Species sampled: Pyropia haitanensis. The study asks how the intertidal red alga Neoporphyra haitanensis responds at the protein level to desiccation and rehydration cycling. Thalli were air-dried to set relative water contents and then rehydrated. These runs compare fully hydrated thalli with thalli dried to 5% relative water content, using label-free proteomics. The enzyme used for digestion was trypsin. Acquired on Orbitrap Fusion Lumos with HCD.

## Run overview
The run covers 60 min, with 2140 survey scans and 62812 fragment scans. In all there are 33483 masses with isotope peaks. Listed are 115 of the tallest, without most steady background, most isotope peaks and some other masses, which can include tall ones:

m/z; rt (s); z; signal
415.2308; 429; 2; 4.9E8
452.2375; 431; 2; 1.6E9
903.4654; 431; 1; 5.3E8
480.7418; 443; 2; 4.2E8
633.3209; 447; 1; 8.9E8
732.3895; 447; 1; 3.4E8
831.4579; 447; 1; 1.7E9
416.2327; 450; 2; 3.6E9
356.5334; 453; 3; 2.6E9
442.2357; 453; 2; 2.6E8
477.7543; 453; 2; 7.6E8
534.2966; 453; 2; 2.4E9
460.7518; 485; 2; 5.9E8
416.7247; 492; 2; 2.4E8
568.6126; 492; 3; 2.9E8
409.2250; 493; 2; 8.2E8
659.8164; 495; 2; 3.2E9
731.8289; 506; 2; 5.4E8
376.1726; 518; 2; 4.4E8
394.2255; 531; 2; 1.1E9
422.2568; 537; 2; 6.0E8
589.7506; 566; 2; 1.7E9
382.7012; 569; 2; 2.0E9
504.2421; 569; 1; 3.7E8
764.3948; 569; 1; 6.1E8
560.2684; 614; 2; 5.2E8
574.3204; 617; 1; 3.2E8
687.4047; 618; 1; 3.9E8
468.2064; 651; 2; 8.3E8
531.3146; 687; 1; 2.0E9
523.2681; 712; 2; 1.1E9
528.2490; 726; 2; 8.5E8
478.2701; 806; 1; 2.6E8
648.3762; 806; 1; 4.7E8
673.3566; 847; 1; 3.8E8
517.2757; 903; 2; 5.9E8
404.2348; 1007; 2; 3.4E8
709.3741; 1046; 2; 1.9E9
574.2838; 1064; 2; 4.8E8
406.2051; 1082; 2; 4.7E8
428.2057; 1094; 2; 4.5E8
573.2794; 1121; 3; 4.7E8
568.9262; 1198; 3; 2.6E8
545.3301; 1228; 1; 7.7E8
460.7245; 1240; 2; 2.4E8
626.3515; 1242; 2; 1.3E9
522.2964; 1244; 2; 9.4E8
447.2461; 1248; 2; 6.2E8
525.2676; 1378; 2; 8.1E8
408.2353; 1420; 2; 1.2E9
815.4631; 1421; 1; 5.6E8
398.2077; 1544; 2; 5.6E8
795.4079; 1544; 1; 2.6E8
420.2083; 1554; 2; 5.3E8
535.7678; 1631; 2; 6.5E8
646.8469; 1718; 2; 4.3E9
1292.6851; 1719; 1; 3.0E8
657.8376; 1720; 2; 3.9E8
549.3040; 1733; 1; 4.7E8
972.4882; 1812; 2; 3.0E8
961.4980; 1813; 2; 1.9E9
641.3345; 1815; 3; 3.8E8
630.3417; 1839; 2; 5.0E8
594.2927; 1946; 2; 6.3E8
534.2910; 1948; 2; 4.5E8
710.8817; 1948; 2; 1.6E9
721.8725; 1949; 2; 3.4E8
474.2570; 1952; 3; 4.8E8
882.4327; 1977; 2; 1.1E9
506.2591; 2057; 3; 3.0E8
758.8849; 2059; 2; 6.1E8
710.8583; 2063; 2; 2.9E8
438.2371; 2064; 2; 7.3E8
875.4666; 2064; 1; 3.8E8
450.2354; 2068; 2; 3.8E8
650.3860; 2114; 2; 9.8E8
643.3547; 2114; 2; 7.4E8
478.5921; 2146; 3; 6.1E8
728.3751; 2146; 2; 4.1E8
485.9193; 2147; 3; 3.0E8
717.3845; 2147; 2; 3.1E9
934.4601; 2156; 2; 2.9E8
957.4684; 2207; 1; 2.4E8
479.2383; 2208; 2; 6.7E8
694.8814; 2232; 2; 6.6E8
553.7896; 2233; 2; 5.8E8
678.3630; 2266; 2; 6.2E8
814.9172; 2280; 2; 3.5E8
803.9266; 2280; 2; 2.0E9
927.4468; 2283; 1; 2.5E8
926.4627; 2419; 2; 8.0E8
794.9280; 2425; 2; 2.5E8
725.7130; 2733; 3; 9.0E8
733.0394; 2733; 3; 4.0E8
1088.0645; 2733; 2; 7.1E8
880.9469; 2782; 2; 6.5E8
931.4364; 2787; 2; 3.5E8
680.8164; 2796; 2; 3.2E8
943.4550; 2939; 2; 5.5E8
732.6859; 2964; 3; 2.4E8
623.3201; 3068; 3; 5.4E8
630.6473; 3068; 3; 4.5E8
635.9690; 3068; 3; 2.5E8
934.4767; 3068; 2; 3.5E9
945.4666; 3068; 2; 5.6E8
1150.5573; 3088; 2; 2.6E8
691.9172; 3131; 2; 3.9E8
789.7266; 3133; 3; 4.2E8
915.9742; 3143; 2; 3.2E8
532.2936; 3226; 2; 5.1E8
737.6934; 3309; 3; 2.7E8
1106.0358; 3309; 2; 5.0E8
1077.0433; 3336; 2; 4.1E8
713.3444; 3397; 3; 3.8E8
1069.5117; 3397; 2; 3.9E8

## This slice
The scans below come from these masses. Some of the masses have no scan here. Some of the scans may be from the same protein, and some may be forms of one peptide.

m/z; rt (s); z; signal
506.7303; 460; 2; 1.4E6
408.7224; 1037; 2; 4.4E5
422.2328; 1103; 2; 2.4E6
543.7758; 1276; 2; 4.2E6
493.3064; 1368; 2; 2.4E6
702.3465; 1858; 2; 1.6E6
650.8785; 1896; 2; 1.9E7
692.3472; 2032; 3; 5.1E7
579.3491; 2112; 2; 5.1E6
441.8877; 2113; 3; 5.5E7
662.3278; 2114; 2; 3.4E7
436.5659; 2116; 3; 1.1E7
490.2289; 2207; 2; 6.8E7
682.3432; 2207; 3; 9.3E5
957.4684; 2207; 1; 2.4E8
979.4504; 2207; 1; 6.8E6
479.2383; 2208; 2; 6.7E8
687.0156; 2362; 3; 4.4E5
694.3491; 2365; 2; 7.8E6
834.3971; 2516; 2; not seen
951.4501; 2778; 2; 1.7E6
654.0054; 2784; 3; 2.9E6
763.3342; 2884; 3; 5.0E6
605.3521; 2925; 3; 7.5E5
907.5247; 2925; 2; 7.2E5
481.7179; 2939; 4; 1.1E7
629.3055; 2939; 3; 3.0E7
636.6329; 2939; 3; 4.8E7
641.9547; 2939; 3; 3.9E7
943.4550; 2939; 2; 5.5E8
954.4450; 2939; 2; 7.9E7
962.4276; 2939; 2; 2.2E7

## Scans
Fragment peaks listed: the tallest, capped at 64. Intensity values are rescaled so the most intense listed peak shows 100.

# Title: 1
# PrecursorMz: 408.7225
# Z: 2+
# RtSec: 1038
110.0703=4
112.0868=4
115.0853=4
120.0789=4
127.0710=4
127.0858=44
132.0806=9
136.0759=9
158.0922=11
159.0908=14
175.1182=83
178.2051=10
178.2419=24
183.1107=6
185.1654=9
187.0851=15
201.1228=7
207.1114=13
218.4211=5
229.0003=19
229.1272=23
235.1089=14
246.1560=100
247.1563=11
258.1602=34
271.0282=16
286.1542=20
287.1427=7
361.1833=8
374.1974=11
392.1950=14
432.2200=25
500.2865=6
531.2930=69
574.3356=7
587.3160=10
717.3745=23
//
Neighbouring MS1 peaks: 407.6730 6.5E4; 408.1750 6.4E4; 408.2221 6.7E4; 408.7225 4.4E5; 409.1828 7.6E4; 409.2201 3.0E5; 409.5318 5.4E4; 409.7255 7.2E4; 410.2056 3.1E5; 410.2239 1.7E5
Call: VWVADAR (98%)
From: Uncharacterized protein (I4F81_007756, A0ACC3C4X6, Pyropia yezoensis)
Assigned peaks: [(112.0868, "imm(R-NH3)"), (158.0922, "y_1-NH3"), (159.0908, "imm(W)"), (175.1182, "y_1"), (229.1272, "y_2-NH3"), (246.1560, "y_2"), (258.1602, "a_2"), (286.1542, "b_2"), (361.1833, "y_3"), (432.2200, "y_4"), (531.2930, "y_5"), (717.3745, "y_6")]

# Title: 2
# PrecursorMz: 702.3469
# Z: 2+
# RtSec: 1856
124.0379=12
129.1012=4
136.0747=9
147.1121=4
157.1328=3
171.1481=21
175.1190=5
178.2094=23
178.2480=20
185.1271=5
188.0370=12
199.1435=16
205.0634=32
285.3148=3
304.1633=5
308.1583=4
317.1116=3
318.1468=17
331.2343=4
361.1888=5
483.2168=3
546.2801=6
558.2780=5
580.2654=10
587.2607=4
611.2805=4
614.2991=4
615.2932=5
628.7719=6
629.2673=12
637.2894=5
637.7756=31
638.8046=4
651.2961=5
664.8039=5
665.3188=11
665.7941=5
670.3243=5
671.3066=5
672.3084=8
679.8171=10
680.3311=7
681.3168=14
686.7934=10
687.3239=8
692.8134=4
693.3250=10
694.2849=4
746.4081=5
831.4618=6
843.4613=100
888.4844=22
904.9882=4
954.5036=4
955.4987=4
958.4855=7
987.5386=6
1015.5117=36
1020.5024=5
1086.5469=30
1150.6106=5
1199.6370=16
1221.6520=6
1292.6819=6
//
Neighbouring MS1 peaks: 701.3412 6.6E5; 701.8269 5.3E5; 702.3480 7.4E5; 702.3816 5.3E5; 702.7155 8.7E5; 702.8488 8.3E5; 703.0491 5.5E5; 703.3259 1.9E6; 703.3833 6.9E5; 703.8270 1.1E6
Call: GM(ox)LAGDPSILEER (99%)
From: Allophycocyanin beta chain (apcB, P59857, Pyropia yezoensis)
Assigned peaks: [(175.1190, "y_1"), (205.0634, "b_2"), (304.1633, "y_2"), (318.1468, "b_3"), (665.3188, "y_12-NH3^2"), (746.4081, "y_6"), (843.4613, "y_7"), (958.4855, "y_8"), (1015.5117, "y_9"), (1086.5469, "y_10"), (1199.6370, "y_11")]

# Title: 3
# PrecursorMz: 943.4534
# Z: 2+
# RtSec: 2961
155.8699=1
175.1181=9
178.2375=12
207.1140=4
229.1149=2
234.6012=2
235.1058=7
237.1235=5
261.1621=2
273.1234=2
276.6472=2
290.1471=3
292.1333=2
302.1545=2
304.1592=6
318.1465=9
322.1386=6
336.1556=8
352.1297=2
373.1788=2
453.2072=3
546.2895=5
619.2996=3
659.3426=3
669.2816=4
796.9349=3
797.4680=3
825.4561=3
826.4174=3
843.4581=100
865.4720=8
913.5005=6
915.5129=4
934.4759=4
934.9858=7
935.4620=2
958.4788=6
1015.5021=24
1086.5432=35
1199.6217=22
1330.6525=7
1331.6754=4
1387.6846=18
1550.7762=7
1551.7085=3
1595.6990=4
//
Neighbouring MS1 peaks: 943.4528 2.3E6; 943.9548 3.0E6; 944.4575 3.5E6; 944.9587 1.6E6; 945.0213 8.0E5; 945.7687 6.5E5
Against scan 2, this peptide measures about 482.21 Da heavier. Recurring here: scan 2's y_1, y_2, y_7, y_8, y_9, y_10 and y_11.
Call: YATYGMLAGDPSILEER (99%)
From: Allophycocyanin beta chain (apcB, P59857, Pyropia yezoensis)
Assigned peaks: [(175.1181, "y_1"), (207.1140, "a_2"), (235.1058, "b_2"), (302.1545, "internal GML"), (304.1592, "y_2"), (318.1465, "b_3-H2O"), (322.1386, "internal TYG"), (336.1556, "b_3"), (352.1297, "internal YGM"), (546.2895, "y_4"), (669.2816, "b_6-H2O"), (825.4561, "y_7-H2O"), (826.4174, "y_15^2"), (843.4581, "y_7"), (958.4788, "y_8"), (1015.5021, "y_9"), (1086.5432, "y_10"), (1199.6217, "y_11"), (1330.6525, "y_12"), (1387.6846, "y_13"), (1550.7762, "y_14")]

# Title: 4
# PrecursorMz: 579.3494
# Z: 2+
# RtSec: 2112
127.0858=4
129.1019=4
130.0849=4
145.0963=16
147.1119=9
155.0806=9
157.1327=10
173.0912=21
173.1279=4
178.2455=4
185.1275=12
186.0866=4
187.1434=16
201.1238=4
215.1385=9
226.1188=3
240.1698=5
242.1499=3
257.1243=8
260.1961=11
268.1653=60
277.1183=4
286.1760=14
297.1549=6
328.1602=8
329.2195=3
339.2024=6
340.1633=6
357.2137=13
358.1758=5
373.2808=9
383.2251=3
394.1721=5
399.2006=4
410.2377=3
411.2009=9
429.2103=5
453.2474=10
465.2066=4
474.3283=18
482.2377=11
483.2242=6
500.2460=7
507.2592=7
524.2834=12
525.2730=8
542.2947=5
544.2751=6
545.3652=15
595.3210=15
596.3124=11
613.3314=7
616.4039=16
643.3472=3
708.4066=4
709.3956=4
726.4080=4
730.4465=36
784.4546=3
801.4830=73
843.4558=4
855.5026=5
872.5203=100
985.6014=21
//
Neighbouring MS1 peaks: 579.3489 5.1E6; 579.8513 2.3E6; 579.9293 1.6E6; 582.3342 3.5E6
Call: ATIAANAATIIK (99%)
From: Allophycocyanin beta chain (apcB, P59857, Pyropia yezoensis)
Assigned peaks: [(129.1019, "y_1-H2O"), (130.0849, "y_1-NH3"), (145.0963, "a_2"), (147.1119, "y_1"), (155.0806, "b_2-H2O"), (157.1327, "internal IA-CO"), (173.0912, "b_2"), (185.1275, "internal IA"), (186.0866, "internal AN"), (187.1434, "internal TI-CO"), (215.1385, "internal TI"), (257.1243, "internal AAN"), (260.1961, "y_2"), (268.1653, "b_3-H2O"), (286.1760, "b_3"), (328.1602, "internal AANA"), (329.2195, "a_4"), (339.2024, "b_4-H2O"), (357.2137, "b_4"), (373.2808, "y_3"), (410.2377, "b_5-H2O"), (474.3283, "y_4"), (524.2834, "b_6-H2O"), (542.2947, "b_6"), (545.3652, "y_5"), (595.3210, "b_7-H2O"), (613.3314, "b_7"), (616.4039, "y_6"), (730.4465, "y_7"), (784.4546, "y_8-NH3"), (801.4830, "y_8"), (872.5203, "y_9"), (985.6014, "y_10")]

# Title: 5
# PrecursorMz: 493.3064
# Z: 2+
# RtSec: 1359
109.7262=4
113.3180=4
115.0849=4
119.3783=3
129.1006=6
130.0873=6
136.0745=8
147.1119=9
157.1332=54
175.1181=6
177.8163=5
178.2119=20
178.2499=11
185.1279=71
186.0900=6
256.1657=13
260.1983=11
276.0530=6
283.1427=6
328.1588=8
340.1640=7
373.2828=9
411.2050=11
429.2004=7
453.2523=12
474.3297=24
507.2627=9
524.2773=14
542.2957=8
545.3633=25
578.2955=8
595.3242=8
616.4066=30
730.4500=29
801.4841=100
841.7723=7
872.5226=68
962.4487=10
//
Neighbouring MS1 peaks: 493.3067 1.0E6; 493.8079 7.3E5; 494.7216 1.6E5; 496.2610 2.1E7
Against scan 4, this peptide measures about 172.09 Da lighter. Recurring here: scan 4's y_2, y_3, y_4, y_5, y_6, y_7, y_8 and y_9. Moved by the same mass: that scan's b_4 to 185.1279 (b_2 here).
Call: IAANAATIIK (99%)
From: Allophycocyanin beta chain (apcB, P59857, Pyropia yezoensis)
Assigned peaks: [(130.0873, "y_1-NH3"), (147.1119, "y_1"), (157.1332, "a_2"), (185.1279, "b_2"), (256.1657, "b_3"), (260.1983, "y_2"), (373.2828, "y_3"), (474.3297, "y_4"), (545.3633, "y_5"), (595.3242, "b_7-H2O"), (616.4066, "y_6"), (730.4500, "y_7"), (801.4841, "y_8"), (872.5226, "y_9")]

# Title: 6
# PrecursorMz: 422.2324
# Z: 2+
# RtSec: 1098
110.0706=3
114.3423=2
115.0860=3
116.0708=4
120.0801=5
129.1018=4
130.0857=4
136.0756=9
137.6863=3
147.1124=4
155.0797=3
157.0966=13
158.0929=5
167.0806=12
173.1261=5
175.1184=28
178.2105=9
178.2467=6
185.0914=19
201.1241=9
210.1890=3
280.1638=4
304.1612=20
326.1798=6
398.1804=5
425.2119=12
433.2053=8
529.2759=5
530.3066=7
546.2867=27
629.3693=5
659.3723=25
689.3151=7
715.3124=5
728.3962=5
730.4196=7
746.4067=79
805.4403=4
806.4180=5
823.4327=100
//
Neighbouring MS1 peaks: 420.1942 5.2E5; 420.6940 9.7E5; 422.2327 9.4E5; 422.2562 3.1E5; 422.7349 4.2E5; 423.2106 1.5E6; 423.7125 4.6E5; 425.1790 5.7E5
Against scan 3, the neutral mass is about 1042.44 Da lighter. The peaks in common include that scan's y_1, y_2 and y_4.
Call: PSILEER (99%)
From: Allophycocyanin beta chain (apcB, P59857, Pyropia yezoensis)
Assigned peaks: [(157.0966, "a_2"), (158.0929, "y_1-NH3"), (167.0806, "b_2-H2O"), (175.1184, "y_1"), (185.0914, "b_2"), (201.1241, "internal SI"), (280.1638, "b_3-H2O"), (304.1612, "y_2"), (433.2053, "y_3"), (546.2867, "y_4"), (659.3723, "y_5"), (728.3962, "y_6-H2O"), (746.4067, "y_6")]

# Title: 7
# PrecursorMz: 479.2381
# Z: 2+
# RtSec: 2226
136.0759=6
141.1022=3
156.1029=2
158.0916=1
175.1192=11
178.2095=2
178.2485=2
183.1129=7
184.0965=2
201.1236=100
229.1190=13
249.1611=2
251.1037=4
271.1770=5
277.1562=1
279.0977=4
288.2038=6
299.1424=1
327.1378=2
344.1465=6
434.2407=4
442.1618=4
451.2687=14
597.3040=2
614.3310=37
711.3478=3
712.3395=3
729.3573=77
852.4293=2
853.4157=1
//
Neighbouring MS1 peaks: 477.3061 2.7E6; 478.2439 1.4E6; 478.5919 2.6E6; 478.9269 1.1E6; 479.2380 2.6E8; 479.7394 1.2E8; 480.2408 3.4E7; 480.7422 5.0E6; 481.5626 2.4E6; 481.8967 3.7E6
Call: DLDYYLR (99%)
From: Allophycocyanin beta chain (apcB, P59857, Pyropia yezoensis) (or a close relative)
Assigned peaks: [(136.0759, "imm(Y)"), (158.0916, "y_1-NH3"), (175.1192, "y_1"), (201.1236, "a_2"), (229.1190, "b_2"), (249.1611, "internal YL-CO"), (251.1037, "internal DY-CO"), (271.1770, "y_2-NH3"), (277.1562, "internal YL"), (279.0977, "internal DY"), (288.2038, "y_2"), (344.1465, "b_3"), (434.2407, "y_3-NH3"), (442.1618, "internal DYY"), (451.2687, "y_3"), (597.3040, "y_4-NH3"), (614.3310, "y_4"), (711.3478, "y_5-H2O"), (729.3573, "y_5")]

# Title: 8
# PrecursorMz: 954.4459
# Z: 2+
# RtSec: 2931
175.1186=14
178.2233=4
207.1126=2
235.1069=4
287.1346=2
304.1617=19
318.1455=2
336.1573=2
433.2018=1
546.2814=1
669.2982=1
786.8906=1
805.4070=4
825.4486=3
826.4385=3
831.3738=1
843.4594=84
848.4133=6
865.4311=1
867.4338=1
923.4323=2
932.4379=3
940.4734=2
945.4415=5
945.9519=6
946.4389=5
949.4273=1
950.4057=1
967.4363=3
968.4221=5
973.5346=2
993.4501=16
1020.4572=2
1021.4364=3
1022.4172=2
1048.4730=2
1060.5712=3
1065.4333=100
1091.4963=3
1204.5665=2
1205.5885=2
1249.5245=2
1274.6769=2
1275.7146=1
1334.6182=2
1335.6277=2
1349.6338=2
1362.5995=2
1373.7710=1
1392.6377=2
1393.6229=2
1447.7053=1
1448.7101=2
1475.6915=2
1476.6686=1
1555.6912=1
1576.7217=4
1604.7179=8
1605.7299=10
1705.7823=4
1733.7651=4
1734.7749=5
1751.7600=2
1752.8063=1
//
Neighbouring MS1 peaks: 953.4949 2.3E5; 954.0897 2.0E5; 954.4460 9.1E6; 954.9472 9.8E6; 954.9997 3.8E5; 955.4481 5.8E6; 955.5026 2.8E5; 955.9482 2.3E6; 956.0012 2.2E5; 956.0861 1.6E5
Against scan 3, the neutral mass is about 21.99 Da heavier. The peaks in common include that scan's b_2, b_3, y_1, y_2, y_4 and y_7.
Call: YATYGMLAGDPSILEER + a sodium ion in place of a proton (+21.982 Da) (site open) (90%)
From: Allophycocyanin beta chain (apcB, P59857, Pyropia yezoensis)
Assigned peaks: [(175.1186, "y_1"), (207.1126, "a_2"), (235.1069, "b_2"), (287.1346, "y_2-NH3"), (304.1617, "y_2"), (318.1455, "b_3-H2O"), (336.1573, "b_3"), (433.2018, "y_3"), (546.2814, "y_4"), (825.4486, "y_7-H2O"), (826.4385, "y_7-NH3"), (843.4594, "y_7"), (945.4415, "parent-H2O^2"), (1020.4572, "y_9-NH3"), (1065.4333, "b_10"), (1091.4963, "y_10-NH3"), (1204.5665, "y_11-NH3"), (1249.5245, "b_12"), (1334.6182, "y_12-H2O"), (1335.6277, "y_12-NH3"), (1362.5995, "b_13"), (1392.6377, "y_13-NH3"), (1475.6915, "b_14"), (1555.6912, "y_14-NH3"), (1576.7217, "a_15"), (1604.7179, "b_15"), (1605.7299, "b_15 isotope"), (1705.7823, "a_16"), (1733.7651, "b_16"), (1734.7749, "b_16 isotope")]

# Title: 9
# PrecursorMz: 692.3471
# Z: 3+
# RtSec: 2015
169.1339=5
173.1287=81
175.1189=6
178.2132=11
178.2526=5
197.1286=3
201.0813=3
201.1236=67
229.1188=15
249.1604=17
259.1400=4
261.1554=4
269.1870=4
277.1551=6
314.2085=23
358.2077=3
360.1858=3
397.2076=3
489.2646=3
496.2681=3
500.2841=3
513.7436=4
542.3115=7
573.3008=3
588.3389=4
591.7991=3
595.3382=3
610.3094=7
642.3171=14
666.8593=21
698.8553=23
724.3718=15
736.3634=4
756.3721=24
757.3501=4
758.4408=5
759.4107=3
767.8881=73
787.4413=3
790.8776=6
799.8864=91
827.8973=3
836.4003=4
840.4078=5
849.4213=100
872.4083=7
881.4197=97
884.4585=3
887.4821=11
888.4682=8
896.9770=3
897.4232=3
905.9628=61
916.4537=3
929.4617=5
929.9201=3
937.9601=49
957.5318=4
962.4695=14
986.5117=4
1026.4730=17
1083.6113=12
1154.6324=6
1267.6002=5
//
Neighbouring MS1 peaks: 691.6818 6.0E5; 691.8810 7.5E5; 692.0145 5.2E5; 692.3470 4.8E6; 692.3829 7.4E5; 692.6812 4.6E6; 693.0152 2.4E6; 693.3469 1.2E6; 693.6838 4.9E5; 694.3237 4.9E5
Call: unidentified

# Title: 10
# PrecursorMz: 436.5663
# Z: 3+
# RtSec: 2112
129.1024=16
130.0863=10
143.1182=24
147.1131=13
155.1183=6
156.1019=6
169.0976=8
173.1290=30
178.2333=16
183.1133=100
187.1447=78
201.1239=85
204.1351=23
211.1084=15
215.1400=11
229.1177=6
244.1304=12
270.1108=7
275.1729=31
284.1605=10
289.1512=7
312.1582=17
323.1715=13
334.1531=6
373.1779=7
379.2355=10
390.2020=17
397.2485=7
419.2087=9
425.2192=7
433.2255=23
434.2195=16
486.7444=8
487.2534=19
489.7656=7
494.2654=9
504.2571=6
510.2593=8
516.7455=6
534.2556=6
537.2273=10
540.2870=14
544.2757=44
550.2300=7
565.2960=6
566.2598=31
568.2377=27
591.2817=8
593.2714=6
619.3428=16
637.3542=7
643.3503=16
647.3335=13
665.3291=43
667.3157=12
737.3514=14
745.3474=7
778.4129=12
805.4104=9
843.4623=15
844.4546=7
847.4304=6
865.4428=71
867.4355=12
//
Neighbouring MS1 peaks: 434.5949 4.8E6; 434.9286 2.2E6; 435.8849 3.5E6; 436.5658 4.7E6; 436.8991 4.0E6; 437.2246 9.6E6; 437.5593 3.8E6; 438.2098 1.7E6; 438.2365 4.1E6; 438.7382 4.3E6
Call: unassigned

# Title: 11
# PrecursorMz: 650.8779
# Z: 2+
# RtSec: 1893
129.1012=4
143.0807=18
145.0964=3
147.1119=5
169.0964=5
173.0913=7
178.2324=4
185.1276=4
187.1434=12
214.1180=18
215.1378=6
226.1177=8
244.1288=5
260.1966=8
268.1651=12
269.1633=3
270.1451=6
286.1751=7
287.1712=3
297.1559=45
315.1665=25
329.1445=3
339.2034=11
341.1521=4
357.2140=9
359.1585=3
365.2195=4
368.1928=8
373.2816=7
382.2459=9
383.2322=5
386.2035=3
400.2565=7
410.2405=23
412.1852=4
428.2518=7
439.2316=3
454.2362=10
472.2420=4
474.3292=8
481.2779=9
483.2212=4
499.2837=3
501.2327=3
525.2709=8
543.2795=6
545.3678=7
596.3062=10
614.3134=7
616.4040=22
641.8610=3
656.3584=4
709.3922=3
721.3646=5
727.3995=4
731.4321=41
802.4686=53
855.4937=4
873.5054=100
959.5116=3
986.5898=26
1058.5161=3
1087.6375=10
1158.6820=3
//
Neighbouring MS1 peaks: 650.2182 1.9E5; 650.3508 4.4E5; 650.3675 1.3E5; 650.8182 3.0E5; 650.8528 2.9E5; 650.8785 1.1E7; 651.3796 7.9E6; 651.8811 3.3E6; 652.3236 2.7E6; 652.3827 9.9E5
Against scan 4, the neutral mass is about 143.06 Da heavier. The peaks in common include that scan's y_1, y_2, y_3, y_4, y_5 and y_6. Shifted by that mass: that scan's y_7 to 873.5054 (y_9 here).
Call: AAATIAAN(deam)AATIIK (99%)
From: Allophycocyanin beta chain (apcB, P59857, Pyropia yezoensis)
Assigned peaks: [(129.1012, "y_1-H2O"), (143.0807, "b_2"), (145.0964, "internal AT-CO"), (147.1119, "y_1"), (173.0913, "internal AT"), (185.1276, "internal IA"), (187.1434, "internal TI-CO"), (214.1180, "b_3"), (215.1378, "internal TI"), (226.1177, "internal AAT-H2O"), (244.1288, "internal AAT"), (260.1966, "y_2"), (268.1651, "internal ATI-H2O"), (286.1751, "internal ATI"), (287.1712, "a_4"), (297.1559, "b_4-H2O"), (315.1665, "b_4"), (329.1445, "internal AAN(deam)A"), (357.2140, "y_7-H2O^2"), (359.1585, "internal N(deam)AAT"), (373.2816, "y_3"), (400.2565, "a_5"), (410.2405, "b_5-H2O"), (428.2518, "b_5"), (474.3292, "y_4"), (481.2779, "b_6-H2O"), (499.2837, "b_6"), (545.3678, "y_5"), (616.4040, "y_6"), (731.4321, "y_7"), (802.4686, "y_8"), (855.4937, "y_9-H2O"), (873.5054, "y_9"), (986.5898, "y_10"), (1087.6375, "y_11"), (1158.6820, "y_12")]

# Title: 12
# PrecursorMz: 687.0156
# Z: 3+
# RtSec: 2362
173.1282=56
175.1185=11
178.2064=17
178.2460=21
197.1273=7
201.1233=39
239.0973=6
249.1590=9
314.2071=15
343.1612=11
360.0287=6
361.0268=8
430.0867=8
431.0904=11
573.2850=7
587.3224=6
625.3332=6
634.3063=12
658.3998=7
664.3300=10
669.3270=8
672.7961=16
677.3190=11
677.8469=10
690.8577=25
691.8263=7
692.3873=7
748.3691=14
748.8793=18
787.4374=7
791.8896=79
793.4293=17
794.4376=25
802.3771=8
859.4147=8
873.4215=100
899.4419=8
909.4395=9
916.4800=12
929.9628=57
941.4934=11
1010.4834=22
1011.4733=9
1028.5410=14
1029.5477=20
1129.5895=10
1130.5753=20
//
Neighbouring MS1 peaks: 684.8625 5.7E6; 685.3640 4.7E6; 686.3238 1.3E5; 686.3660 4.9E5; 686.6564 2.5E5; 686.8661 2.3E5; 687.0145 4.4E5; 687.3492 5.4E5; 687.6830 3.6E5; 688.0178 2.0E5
Call: SLLYSDITR(me)PGGNMYTTR (25%) or SLLYSDITRPGGNMYTTR(me) (5%)
Too few site-determining ions to place the modification firmly.
From: Allophycocyanin beta chain (apcB, P59857, Pyropia yezoensis), if the peptide is right
Assigned peaks (top candidate): [(173.1282, "a_2"), (175.1185, "y_1"), (201.1233, "b_2"), (314.2071, "b_3"), (634.3063, "y_11^2"), (690.8577, "y_12^2"), (748.3691, "y_13^2"), (791.8896, "y_14^2"), (873.4215, "y_15^2"), (929.9628, "y_16^2")]

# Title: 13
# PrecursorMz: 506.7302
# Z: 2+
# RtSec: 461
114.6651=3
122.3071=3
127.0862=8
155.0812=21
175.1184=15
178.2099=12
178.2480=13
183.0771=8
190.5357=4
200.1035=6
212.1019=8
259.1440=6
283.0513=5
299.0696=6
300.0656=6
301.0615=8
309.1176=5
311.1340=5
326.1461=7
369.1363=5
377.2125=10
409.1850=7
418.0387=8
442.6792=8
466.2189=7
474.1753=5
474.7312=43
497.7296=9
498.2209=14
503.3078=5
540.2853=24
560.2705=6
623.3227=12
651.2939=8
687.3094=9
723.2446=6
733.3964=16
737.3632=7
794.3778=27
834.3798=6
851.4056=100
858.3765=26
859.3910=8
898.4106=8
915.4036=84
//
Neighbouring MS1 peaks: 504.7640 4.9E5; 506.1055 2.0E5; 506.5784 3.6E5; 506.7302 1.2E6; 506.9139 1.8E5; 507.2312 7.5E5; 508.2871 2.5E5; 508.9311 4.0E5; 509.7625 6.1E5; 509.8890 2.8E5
Call: PGGNM(ox)YTTR (99%)
From: Allophycocyanin beta chain (apcB, P59857, Pyropia yezoensis)
Assigned peaks: [(127.0862, "a_2"), (155.0812, "b_2"), (175.1184, "y_1"), (212.1019, "b_3"), (259.1440, "y_2-NH3"), (309.1176, "b_4-NH3"), (326.1461, "b_4"), (377.2125, "y_3"), (409.1850, "b_5-CH4SO"), (474.7312, "parent-CH4SO^2"), (497.7296, "parent-H2O^2"), (498.2209, "parent-NH3^2"), (540.2853, "y_4"), (687.3094, "y_5"), (794.3778, "y_7-CH4SO"), (858.3765, "y_7"), (915.4036, "y_8")]

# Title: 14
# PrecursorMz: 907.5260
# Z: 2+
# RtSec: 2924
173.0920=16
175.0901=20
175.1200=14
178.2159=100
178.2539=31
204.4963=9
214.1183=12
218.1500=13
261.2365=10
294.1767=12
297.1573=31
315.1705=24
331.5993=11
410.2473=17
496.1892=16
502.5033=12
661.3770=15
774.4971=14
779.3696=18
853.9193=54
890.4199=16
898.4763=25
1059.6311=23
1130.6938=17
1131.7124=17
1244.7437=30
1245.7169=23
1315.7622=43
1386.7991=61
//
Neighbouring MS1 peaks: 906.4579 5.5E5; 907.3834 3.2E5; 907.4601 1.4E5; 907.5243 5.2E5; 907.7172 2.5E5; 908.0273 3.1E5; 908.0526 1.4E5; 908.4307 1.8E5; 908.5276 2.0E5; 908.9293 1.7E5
Compared with scan 11, this peptide measures about 513.30 Da heavier. The peaks in common include scan 11's b_3 and b_4. Shifted by that mass: that scan's y_7 to 1244.7437 (y_12 here), y_8 to 1315.7622 (y_13 here), y_9 to 1386.7991 (y_14 here).
Call: AAATIAANAATIIKESVAK (99%)
From: Allophycocyanin beta chain (apcB, P59857, Pyropia yezoensis)
Assigned peaks: [(173.0920, "internal AT"), (214.1183, "b_3"), (218.1500, "y_2"), (297.1573, "b_4-H2O"), (315.1705, "b_4"), (410.2473, "b_5-H2O"), (661.3770, "y_6"), (1059.6311, "y_10"), (1130.6938, "y_11"), (1244.7437, "y_12"), (1315.7622, "y_13"), (1386.7991, "y_14")]

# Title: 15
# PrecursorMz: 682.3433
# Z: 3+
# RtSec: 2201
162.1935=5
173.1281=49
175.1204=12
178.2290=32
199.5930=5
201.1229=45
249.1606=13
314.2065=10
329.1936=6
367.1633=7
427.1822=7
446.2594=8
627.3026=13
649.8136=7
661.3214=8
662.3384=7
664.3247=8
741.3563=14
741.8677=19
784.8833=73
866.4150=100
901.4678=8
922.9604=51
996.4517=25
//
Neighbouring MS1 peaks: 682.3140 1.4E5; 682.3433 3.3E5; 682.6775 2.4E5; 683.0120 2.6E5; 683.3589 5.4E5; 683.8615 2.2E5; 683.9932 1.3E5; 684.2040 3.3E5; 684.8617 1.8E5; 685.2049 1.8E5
Call: SLLYSDITRPGGNMYTTR (90%)
From: Allophycocyanin beta chain (apcB, P59857, Pyropia yezoensis)
Assigned peaks: [(173.1281, "a_2"), (175.1204, "y_1"), (201.1229, "b_2"), (314.2065, "b_3"), (627.3026, "y_11^2"), (661.3214, "b_6-H2O"), (741.3563, "y_13^2"), (784.8833, "y_14^2"), (866.4150, "y_15^2"), (922.9604, "y_16^2"), (996.4517, "y_9")]

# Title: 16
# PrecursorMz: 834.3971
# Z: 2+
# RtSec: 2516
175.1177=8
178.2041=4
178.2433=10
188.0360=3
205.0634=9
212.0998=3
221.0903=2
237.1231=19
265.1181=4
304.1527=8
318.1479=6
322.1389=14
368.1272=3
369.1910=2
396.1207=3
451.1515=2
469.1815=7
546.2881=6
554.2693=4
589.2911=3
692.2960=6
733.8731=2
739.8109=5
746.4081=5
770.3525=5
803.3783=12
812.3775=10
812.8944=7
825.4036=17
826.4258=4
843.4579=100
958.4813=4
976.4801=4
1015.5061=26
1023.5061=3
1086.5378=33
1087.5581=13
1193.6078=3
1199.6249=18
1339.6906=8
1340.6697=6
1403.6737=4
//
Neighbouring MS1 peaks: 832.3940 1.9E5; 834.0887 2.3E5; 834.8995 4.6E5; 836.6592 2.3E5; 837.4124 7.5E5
Compared with scan 2, the neutral mass is about 264.10 Da heavier. The peaks in common include scan 2's y_1, y_6, y_7, y_8, y_9, y_10 and y_11.
Call: TYGM(ox)LAGDPSILEER (90%)
From: Allophycocyanin beta chain (apcB, P59857, Pyropia yezoensis)
Assigned peaks: [(175.1177, "y_1"), (205.0634, "internal GM(ox)"), (221.0903, "internal YG"), (237.1231, "a_2"), (265.1181, "b_2"), (318.1479, "internal GM(ox)L"), (322.1389, "b_3"), (368.1272, "internal YGM(ox)"), (469.1815, "b_4"), (546.2881, "y_4"), (746.4081, "y_6"), (825.4036, "parent-H2O^2"), (826.4258, "y_7-NH3"), (843.4579, "y_7"), (958.4813, "y_8"), (1015.5061, "y_9"), (1086.5378, "y_10"), (1199.6249, "y_11"), (1339.6906, "y_13-CH4SO"), (1403.6737, "y_13")]

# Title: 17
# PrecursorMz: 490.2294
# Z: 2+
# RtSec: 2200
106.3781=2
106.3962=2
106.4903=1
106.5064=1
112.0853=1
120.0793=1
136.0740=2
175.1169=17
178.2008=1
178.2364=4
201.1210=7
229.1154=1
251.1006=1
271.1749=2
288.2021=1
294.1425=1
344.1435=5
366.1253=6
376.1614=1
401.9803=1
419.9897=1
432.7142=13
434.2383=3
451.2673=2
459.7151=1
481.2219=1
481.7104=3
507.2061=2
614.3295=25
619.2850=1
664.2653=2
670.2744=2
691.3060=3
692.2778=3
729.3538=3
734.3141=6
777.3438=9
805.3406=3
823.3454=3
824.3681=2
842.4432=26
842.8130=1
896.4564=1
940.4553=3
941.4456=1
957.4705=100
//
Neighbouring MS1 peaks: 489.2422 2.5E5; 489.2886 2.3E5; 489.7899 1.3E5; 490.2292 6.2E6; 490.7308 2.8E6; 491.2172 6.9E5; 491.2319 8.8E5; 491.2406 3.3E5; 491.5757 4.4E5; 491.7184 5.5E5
Relative to scan 7, this peptide measures about 21.98 Da heavier. Shared peaks include that scan's y_1, y_2, y_3, y_4 and y_5. Shifted by that mass: scan 7's b_2 to 251.1006, b_3 to 366.1253.
Call: DLDYYLR with a sodium ion in place of a proton (+21.982 Da); the site is not settled (90%)
From: Allophycocyanin beta chain (apcB, P59857, Pyropia yezoensis) (or a close relative)
Assigned peaks: [(112.0853, "imm(R-NH3)"), (136.0740, "imm(Y)"), (175.1169, "y_1"), (251.1006, "b_2"), (271.1749, "y_2-NH3"), (288.2021, "y_2"), (366.1253, "b_3"), (434.2383, "y_3-NH3"), (451.2673, "y_3"), (481.2219, "parent-H2O^2"), (481.7104, "parent-NH3^2"), (614.3295, "y_4"), (729.3538, "y_5"), (777.3438, "a_6"), (805.3406, "b_6"), (842.4432, "y_6")]

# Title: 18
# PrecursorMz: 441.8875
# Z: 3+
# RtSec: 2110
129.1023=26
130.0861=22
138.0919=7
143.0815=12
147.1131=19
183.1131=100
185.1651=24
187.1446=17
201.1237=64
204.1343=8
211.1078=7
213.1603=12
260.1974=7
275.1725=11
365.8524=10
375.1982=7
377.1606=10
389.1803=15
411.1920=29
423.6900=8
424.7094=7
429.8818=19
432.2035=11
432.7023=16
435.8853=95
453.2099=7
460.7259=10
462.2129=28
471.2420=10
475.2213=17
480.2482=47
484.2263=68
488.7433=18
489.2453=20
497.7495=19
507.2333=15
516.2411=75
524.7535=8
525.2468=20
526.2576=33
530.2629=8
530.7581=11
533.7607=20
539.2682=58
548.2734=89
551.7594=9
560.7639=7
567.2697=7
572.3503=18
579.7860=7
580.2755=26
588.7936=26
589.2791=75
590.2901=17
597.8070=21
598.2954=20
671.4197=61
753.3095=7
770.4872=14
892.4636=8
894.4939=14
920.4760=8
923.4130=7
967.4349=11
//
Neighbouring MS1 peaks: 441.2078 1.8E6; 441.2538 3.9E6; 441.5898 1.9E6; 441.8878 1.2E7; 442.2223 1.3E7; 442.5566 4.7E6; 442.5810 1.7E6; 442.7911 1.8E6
Call: EVTISLVGPDAGK plus a calcium ion in place of two protons (+37.947 Da), site not determined (90%)
From: Allophycocyanin beta chain (apcB, P59857, Pyropia yezoensis)
Assigned peaks: [(129.1023, "y_1-H2O"), (130.0861, "y_1-NH3"), (138.0919, "y_3^2"), (147.1131, "y_1"), (201.1237, "a_2"), (204.1343, "y_2"), (211.1078, "b_2-H2O"), (275.1725, "y_3"), (365.8524, "y_11^3"), (389.1803, "y_8-NH3^2"), (432.2035, "y_9-H2O^2"), (435.8853, "parent-H2O^3"), (488.7433, "y_10-H2O^2"), (489.2453, "y_10-H2O^2 isotope"), (497.7495, "y_10^2"), (539.2682, "y_11-H2O^2"), (548.2734, "y_11^2"), (597.8070, "y_12^2")]

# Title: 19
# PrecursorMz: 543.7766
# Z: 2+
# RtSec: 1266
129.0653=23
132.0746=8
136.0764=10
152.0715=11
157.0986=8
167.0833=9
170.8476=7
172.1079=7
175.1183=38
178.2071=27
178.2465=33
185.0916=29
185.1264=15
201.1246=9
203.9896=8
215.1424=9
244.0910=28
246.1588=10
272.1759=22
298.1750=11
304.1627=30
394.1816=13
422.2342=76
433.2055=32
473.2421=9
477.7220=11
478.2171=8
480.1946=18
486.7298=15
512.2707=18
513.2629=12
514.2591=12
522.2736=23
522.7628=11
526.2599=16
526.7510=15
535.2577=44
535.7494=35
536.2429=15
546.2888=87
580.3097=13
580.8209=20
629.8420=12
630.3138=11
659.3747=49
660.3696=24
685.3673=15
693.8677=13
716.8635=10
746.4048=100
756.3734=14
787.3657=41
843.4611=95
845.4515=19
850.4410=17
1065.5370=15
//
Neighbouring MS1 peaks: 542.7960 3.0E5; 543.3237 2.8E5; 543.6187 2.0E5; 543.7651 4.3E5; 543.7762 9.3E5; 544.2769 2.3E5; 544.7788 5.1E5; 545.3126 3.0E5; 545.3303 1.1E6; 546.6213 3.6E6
Relative to scan 6, this peptide measures about 243.09 Da heavier. The peaks in common include scan 6's y_1, y_2, y_3, y_4, y_5 and y_6.
Call: AGDPSILEER (99%)
From: Allophycocyanin beta chain (apcB, P59857, Pyropia yezoensis)
Assigned peaks: [(129.0653, "b_2"), (157.0986, "internal PS-CO"), (167.0833, "internal PS-H2O"), (175.1183, "y_1"), (185.0916, "internal PS"), (201.1246, "internal SI"), (244.0910, "b_3"), (298.1750, "internal PSI"), (304.1627, "y_2"), (422.2342, "y_7^2"), (433.2055, "y_3"), (535.2577, "parent-NH3^2"), (546.2888, "y_4"), (659.3747, "y_5"), (746.4048, "y_6"), (843.4611, "y_7")]

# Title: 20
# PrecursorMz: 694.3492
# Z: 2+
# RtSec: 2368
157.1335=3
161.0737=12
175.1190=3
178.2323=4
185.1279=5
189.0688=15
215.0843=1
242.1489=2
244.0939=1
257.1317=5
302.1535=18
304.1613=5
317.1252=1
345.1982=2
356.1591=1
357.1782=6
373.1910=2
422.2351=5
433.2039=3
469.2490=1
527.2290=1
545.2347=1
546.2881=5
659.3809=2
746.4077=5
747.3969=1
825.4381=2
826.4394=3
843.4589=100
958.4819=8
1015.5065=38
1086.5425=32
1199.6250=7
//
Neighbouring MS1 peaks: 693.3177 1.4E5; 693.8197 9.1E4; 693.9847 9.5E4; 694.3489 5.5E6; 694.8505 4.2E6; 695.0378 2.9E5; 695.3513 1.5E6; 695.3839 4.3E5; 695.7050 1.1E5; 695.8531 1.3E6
Relative to scan 2, this peptide measures about 16.00 Da lighter. The peaks in common include that scan's y_1, y_2, y_6, y_7, y_8, y_9, y_10 and y_11. Moved by the same mass: that scan's b_2 to 189.0688, b_3 to 302.1535.
Call: GMLAGDPSILEER (99%)
From: Allophycocyanin beta chain (apcB, P59857, Pyropia yezoensis)
Assigned peaks: [(157.1335, "internal LA-CO"), (161.0737, "a_2"), (175.1190, "y_1"), (185.1279, "internal LA"), (189.0688, "b_2"), (242.1489, "internal LAG"), (244.0939, "internal AGD"), (302.1535, "b_3"), (304.1613, "y_2"), (345.1982, "a_4"), (357.1782, "internal LAGD"), (373.1910, "b_4"), (422.2351, "y_7^2"), (433.2039, "y_3"), (527.2290, "b_6-H2O"), (545.2347, "b_6"), (546.2881, "y_4"), (746.4077, "y_6"), (825.4381, "y_7-H2O"), (843.4589, "y_7"), (958.4819, "y_8"), (1015.5065, "y_9"), (1086.5425, "y_10"), (1199.6250, "y_11")]

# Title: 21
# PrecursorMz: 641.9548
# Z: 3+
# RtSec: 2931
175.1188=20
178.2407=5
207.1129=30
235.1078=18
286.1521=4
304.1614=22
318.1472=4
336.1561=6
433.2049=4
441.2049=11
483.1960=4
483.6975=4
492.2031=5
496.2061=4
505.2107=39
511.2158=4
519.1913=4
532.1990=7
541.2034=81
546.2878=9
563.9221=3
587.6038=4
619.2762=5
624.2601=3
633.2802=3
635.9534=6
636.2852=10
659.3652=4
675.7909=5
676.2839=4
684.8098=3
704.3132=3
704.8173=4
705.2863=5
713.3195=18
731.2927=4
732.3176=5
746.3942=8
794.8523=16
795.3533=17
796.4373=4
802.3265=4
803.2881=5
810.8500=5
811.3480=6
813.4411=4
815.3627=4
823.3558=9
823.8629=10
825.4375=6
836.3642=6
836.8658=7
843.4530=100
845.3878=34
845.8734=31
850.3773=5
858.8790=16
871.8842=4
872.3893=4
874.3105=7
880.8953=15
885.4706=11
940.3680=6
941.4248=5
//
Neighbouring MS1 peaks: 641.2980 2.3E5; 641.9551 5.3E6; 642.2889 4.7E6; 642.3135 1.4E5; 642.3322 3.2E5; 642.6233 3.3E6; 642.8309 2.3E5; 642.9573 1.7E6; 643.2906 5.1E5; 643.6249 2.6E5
Compared with scan 3, the neutral mass is about 37.95 Da heavier. The peaks in common include scan 3's b_2, b_3, y_1, y_2, y_4 and y_7.
Call: YATYGMLAGDPSILEER + a calcium ion in place of two protons (+37.947 Da) (site open) (90%)
From: Allophycocyanin beta chain (apcB, P59857, Pyropia yezoensis)
Assigned peaks: [(175.1188, "y_1"), (207.1129, "a_2"), (235.1078, "b_2"), (286.1521, "y_2-H2O"), (304.1614, "y_2"), (318.1472, "b_3-H2O"), (336.1561, "b_3"), (433.2049, "y_3"), (546.2878, "y_4"), (563.9221, "y_15^3"), (635.9534, "parent-H2O^3"), (636.2852, "parent-NH3^3"), (659.3652, "y_5"), (684.8098, "y_12^2"), (704.3132, "y_13-H2O^2"), (704.8173, "y_13-H2O^2 isotope"), (713.3195, "y_13^2"), (794.8523, "y_14^2"), (795.3533, "y_14^2 isotope"), (825.4375, "y_7-H2O"), (836.3642, "y_15-H2O^2"), (836.8658, "y_15-NH3^2"), (843.4530, "y_7"), (871.8842, "y_16-H2O^2"), (872.3893, "y_16-NH3^2"), (880.8953, "y_16^2")]

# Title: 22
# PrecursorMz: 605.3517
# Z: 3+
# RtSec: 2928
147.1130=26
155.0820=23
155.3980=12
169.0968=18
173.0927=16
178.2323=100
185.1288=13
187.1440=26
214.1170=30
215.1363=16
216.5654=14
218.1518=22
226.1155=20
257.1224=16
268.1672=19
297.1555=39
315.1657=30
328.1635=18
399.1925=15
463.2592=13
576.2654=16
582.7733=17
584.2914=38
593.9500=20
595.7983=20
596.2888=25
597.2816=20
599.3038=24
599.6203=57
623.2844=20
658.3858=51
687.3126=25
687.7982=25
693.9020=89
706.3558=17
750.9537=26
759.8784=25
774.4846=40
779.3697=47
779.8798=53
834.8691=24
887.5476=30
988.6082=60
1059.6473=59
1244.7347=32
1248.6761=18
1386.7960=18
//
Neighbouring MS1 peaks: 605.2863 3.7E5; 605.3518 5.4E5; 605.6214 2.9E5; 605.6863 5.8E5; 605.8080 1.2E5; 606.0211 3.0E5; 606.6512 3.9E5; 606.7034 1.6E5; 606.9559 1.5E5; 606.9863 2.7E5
The same neutral mass as scan 14, at another charge and at about the same time. Shared peaks include scan 14's b_3, b_4, y_2, y_10, y_12 and y_14.
Call: AAATIAANAATIIKESVAK (99%)
From: Allophycocyanin beta chain (apcB, P59857, Pyropia yezoensis)
Assigned peaks: [(147.1130, "y_1"), (214.1170, "b_3"), (218.1518, "y_2"), (297.1555, "b_4-H2O"), (315.1657, "b_4"), (328.1635, "internal AANA"), (658.3858, "y_13^2"), (693.9020, "y_14^2"), (774.4846, "y_7"), (887.5476, "y_8"), (988.6082, "y_9"), (1059.6473, "y_10"), (1244.7347, "y_12"), (1386.7960, "y_14")]

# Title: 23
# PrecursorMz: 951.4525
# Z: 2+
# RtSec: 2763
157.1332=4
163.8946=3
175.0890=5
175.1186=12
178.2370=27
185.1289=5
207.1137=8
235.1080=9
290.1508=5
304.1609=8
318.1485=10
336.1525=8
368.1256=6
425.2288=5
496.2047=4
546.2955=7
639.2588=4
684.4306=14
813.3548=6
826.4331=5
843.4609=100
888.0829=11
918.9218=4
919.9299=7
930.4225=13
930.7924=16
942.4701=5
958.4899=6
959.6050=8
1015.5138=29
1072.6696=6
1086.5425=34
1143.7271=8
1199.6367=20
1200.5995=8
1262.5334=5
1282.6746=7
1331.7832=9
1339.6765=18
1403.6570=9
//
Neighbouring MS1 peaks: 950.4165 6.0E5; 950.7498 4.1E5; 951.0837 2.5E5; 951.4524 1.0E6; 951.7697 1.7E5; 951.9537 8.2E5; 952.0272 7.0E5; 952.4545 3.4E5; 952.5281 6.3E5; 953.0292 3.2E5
Relative to scan 3, the neutral mass is about 16.00 Da heavier. The peaks in common include that scan's y_1, y_2, y_4, y_7, y_8, y_9, y_10 and y_11. Shifted by that mass: scan 3's y_13 to 1403.6570.
Call: YATYGM(ox)LAGDPSILEER (99%)
From: Allophycocyanin beta chain (apcB, P59857, Pyropia yezoensis)
Assigned peaks: [(157.1332, "internal LA-CO"), (175.1186, "y_1"), (185.1289, "internal LA"), (207.1137, "a_2"), (235.1080, "b_2"), (304.1609, "y_2"), (318.1485, "b_3-H2O"), (336.1525, "b_3"), (368.1256, "internal YGM(ox)"), (546.2955, "y_4"), (826.4331, "y_7-NH3"), (843.4609, "y_7"), (958.4899, "y_8"), (1015.5138, "y_9"), (1086.5425, "y_10"), (1199.6367, "y_11"), (1403.6570, "y_13")]

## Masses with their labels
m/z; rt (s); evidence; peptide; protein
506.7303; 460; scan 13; PGGNM(ox)YTTR; apcB
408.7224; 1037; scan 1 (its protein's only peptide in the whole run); VWVADAR; Uncharacterized protein (A0ACC3C4X6) (rests on one peptide)
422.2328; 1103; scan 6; PSILEER; apcB
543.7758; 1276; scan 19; AGDPSILEER; apcB
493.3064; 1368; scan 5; IAANAATIIK; apcB
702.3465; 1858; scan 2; GM(ox)LAGDPSILEER; apcB
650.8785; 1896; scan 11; AAATIAAN(deam)AATIIK; apcB
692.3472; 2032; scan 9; unlabelled; -
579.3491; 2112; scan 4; ATIAANAATIIK; apcB
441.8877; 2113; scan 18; EVTISLVGPDAGK + a calcium ion in place of two protons (+37.947 Da) (site open); apcB
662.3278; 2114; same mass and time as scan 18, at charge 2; EVTISLVGPDAGK plus a calcium ion in place of two protons (+37.947 Da), site not determined; apcB
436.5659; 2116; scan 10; unlabelled; -
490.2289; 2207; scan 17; DLDYYLR with a sodium ion in place of a proton (+21.982 Da) (unlocalised); apcB (or a close relative)
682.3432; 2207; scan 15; SLLYSDITRPGGNMYTTR; apcB
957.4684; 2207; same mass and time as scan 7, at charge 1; DLDYYLR; apcB (or a close relative)
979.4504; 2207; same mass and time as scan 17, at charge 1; DLDYYLR, carrying a sodium ion in place of a proton (+21.982 Da) at an undetermined site; apcB (or a close relative)
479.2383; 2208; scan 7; DLDYYLR; apcB (or a close relative)
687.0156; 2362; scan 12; SLLYSDITR(me)PGGNMYTTR (only a guess); apcB, if the peptide is right
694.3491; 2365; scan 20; GMLAGDPSILEER; apcB
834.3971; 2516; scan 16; TYGM(ox)LAGDPSILEER; apcB
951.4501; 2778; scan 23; YATYGM(ox)LAGDPSILEER; apcB
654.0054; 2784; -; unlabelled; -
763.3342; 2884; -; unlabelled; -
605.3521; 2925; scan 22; AAATIAANAATIIKESVAK; apcB
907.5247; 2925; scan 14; AAATIAANAATIIKESVAK; apcB
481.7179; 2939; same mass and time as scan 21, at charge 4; YATYGMLAGDPSILEER + a calcium ion in place of two protons (+37.947 Da) (site open); apcB
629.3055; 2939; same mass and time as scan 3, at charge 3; YATYGMLAGDPSILEER; apcB
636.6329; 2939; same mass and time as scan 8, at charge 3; YATYGMLAGDPSILEER plus a sodium ion in place of a proton (+21.982 Da), site not determined; apcB
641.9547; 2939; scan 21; YATYGMLAGDPSILEER with a calcium ion in place of two protons (+37.947 Da); the site is not settled; apcB
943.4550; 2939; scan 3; YATYGMLAGDPSILEER; apcB
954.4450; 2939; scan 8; YATYGMLAGDPSILEER with a sodium ion in place of a proton (+21.982 Da) (unlocalised); apcB
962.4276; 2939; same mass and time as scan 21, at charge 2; YATYGMLAGDPSILEER, carrying a calcium ion in place of two protons (+37.947 Da) at an undetermined site; apcB

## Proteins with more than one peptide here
- Scans 2, 3, 4, 5, 6, 7, 8, 11, 13, 14, 15, 16, 17, 18, 19, 20, 21, 22 and 23: 13 peptides of Allophycocyanin beta chain (apcB, P59857, Pyropia yezoensis). These scans cover residues 40-76, 84-107 and 135-147 of its 161 residues. 1 of the peptides could also come from a close relative. Scan 12 may belong here too.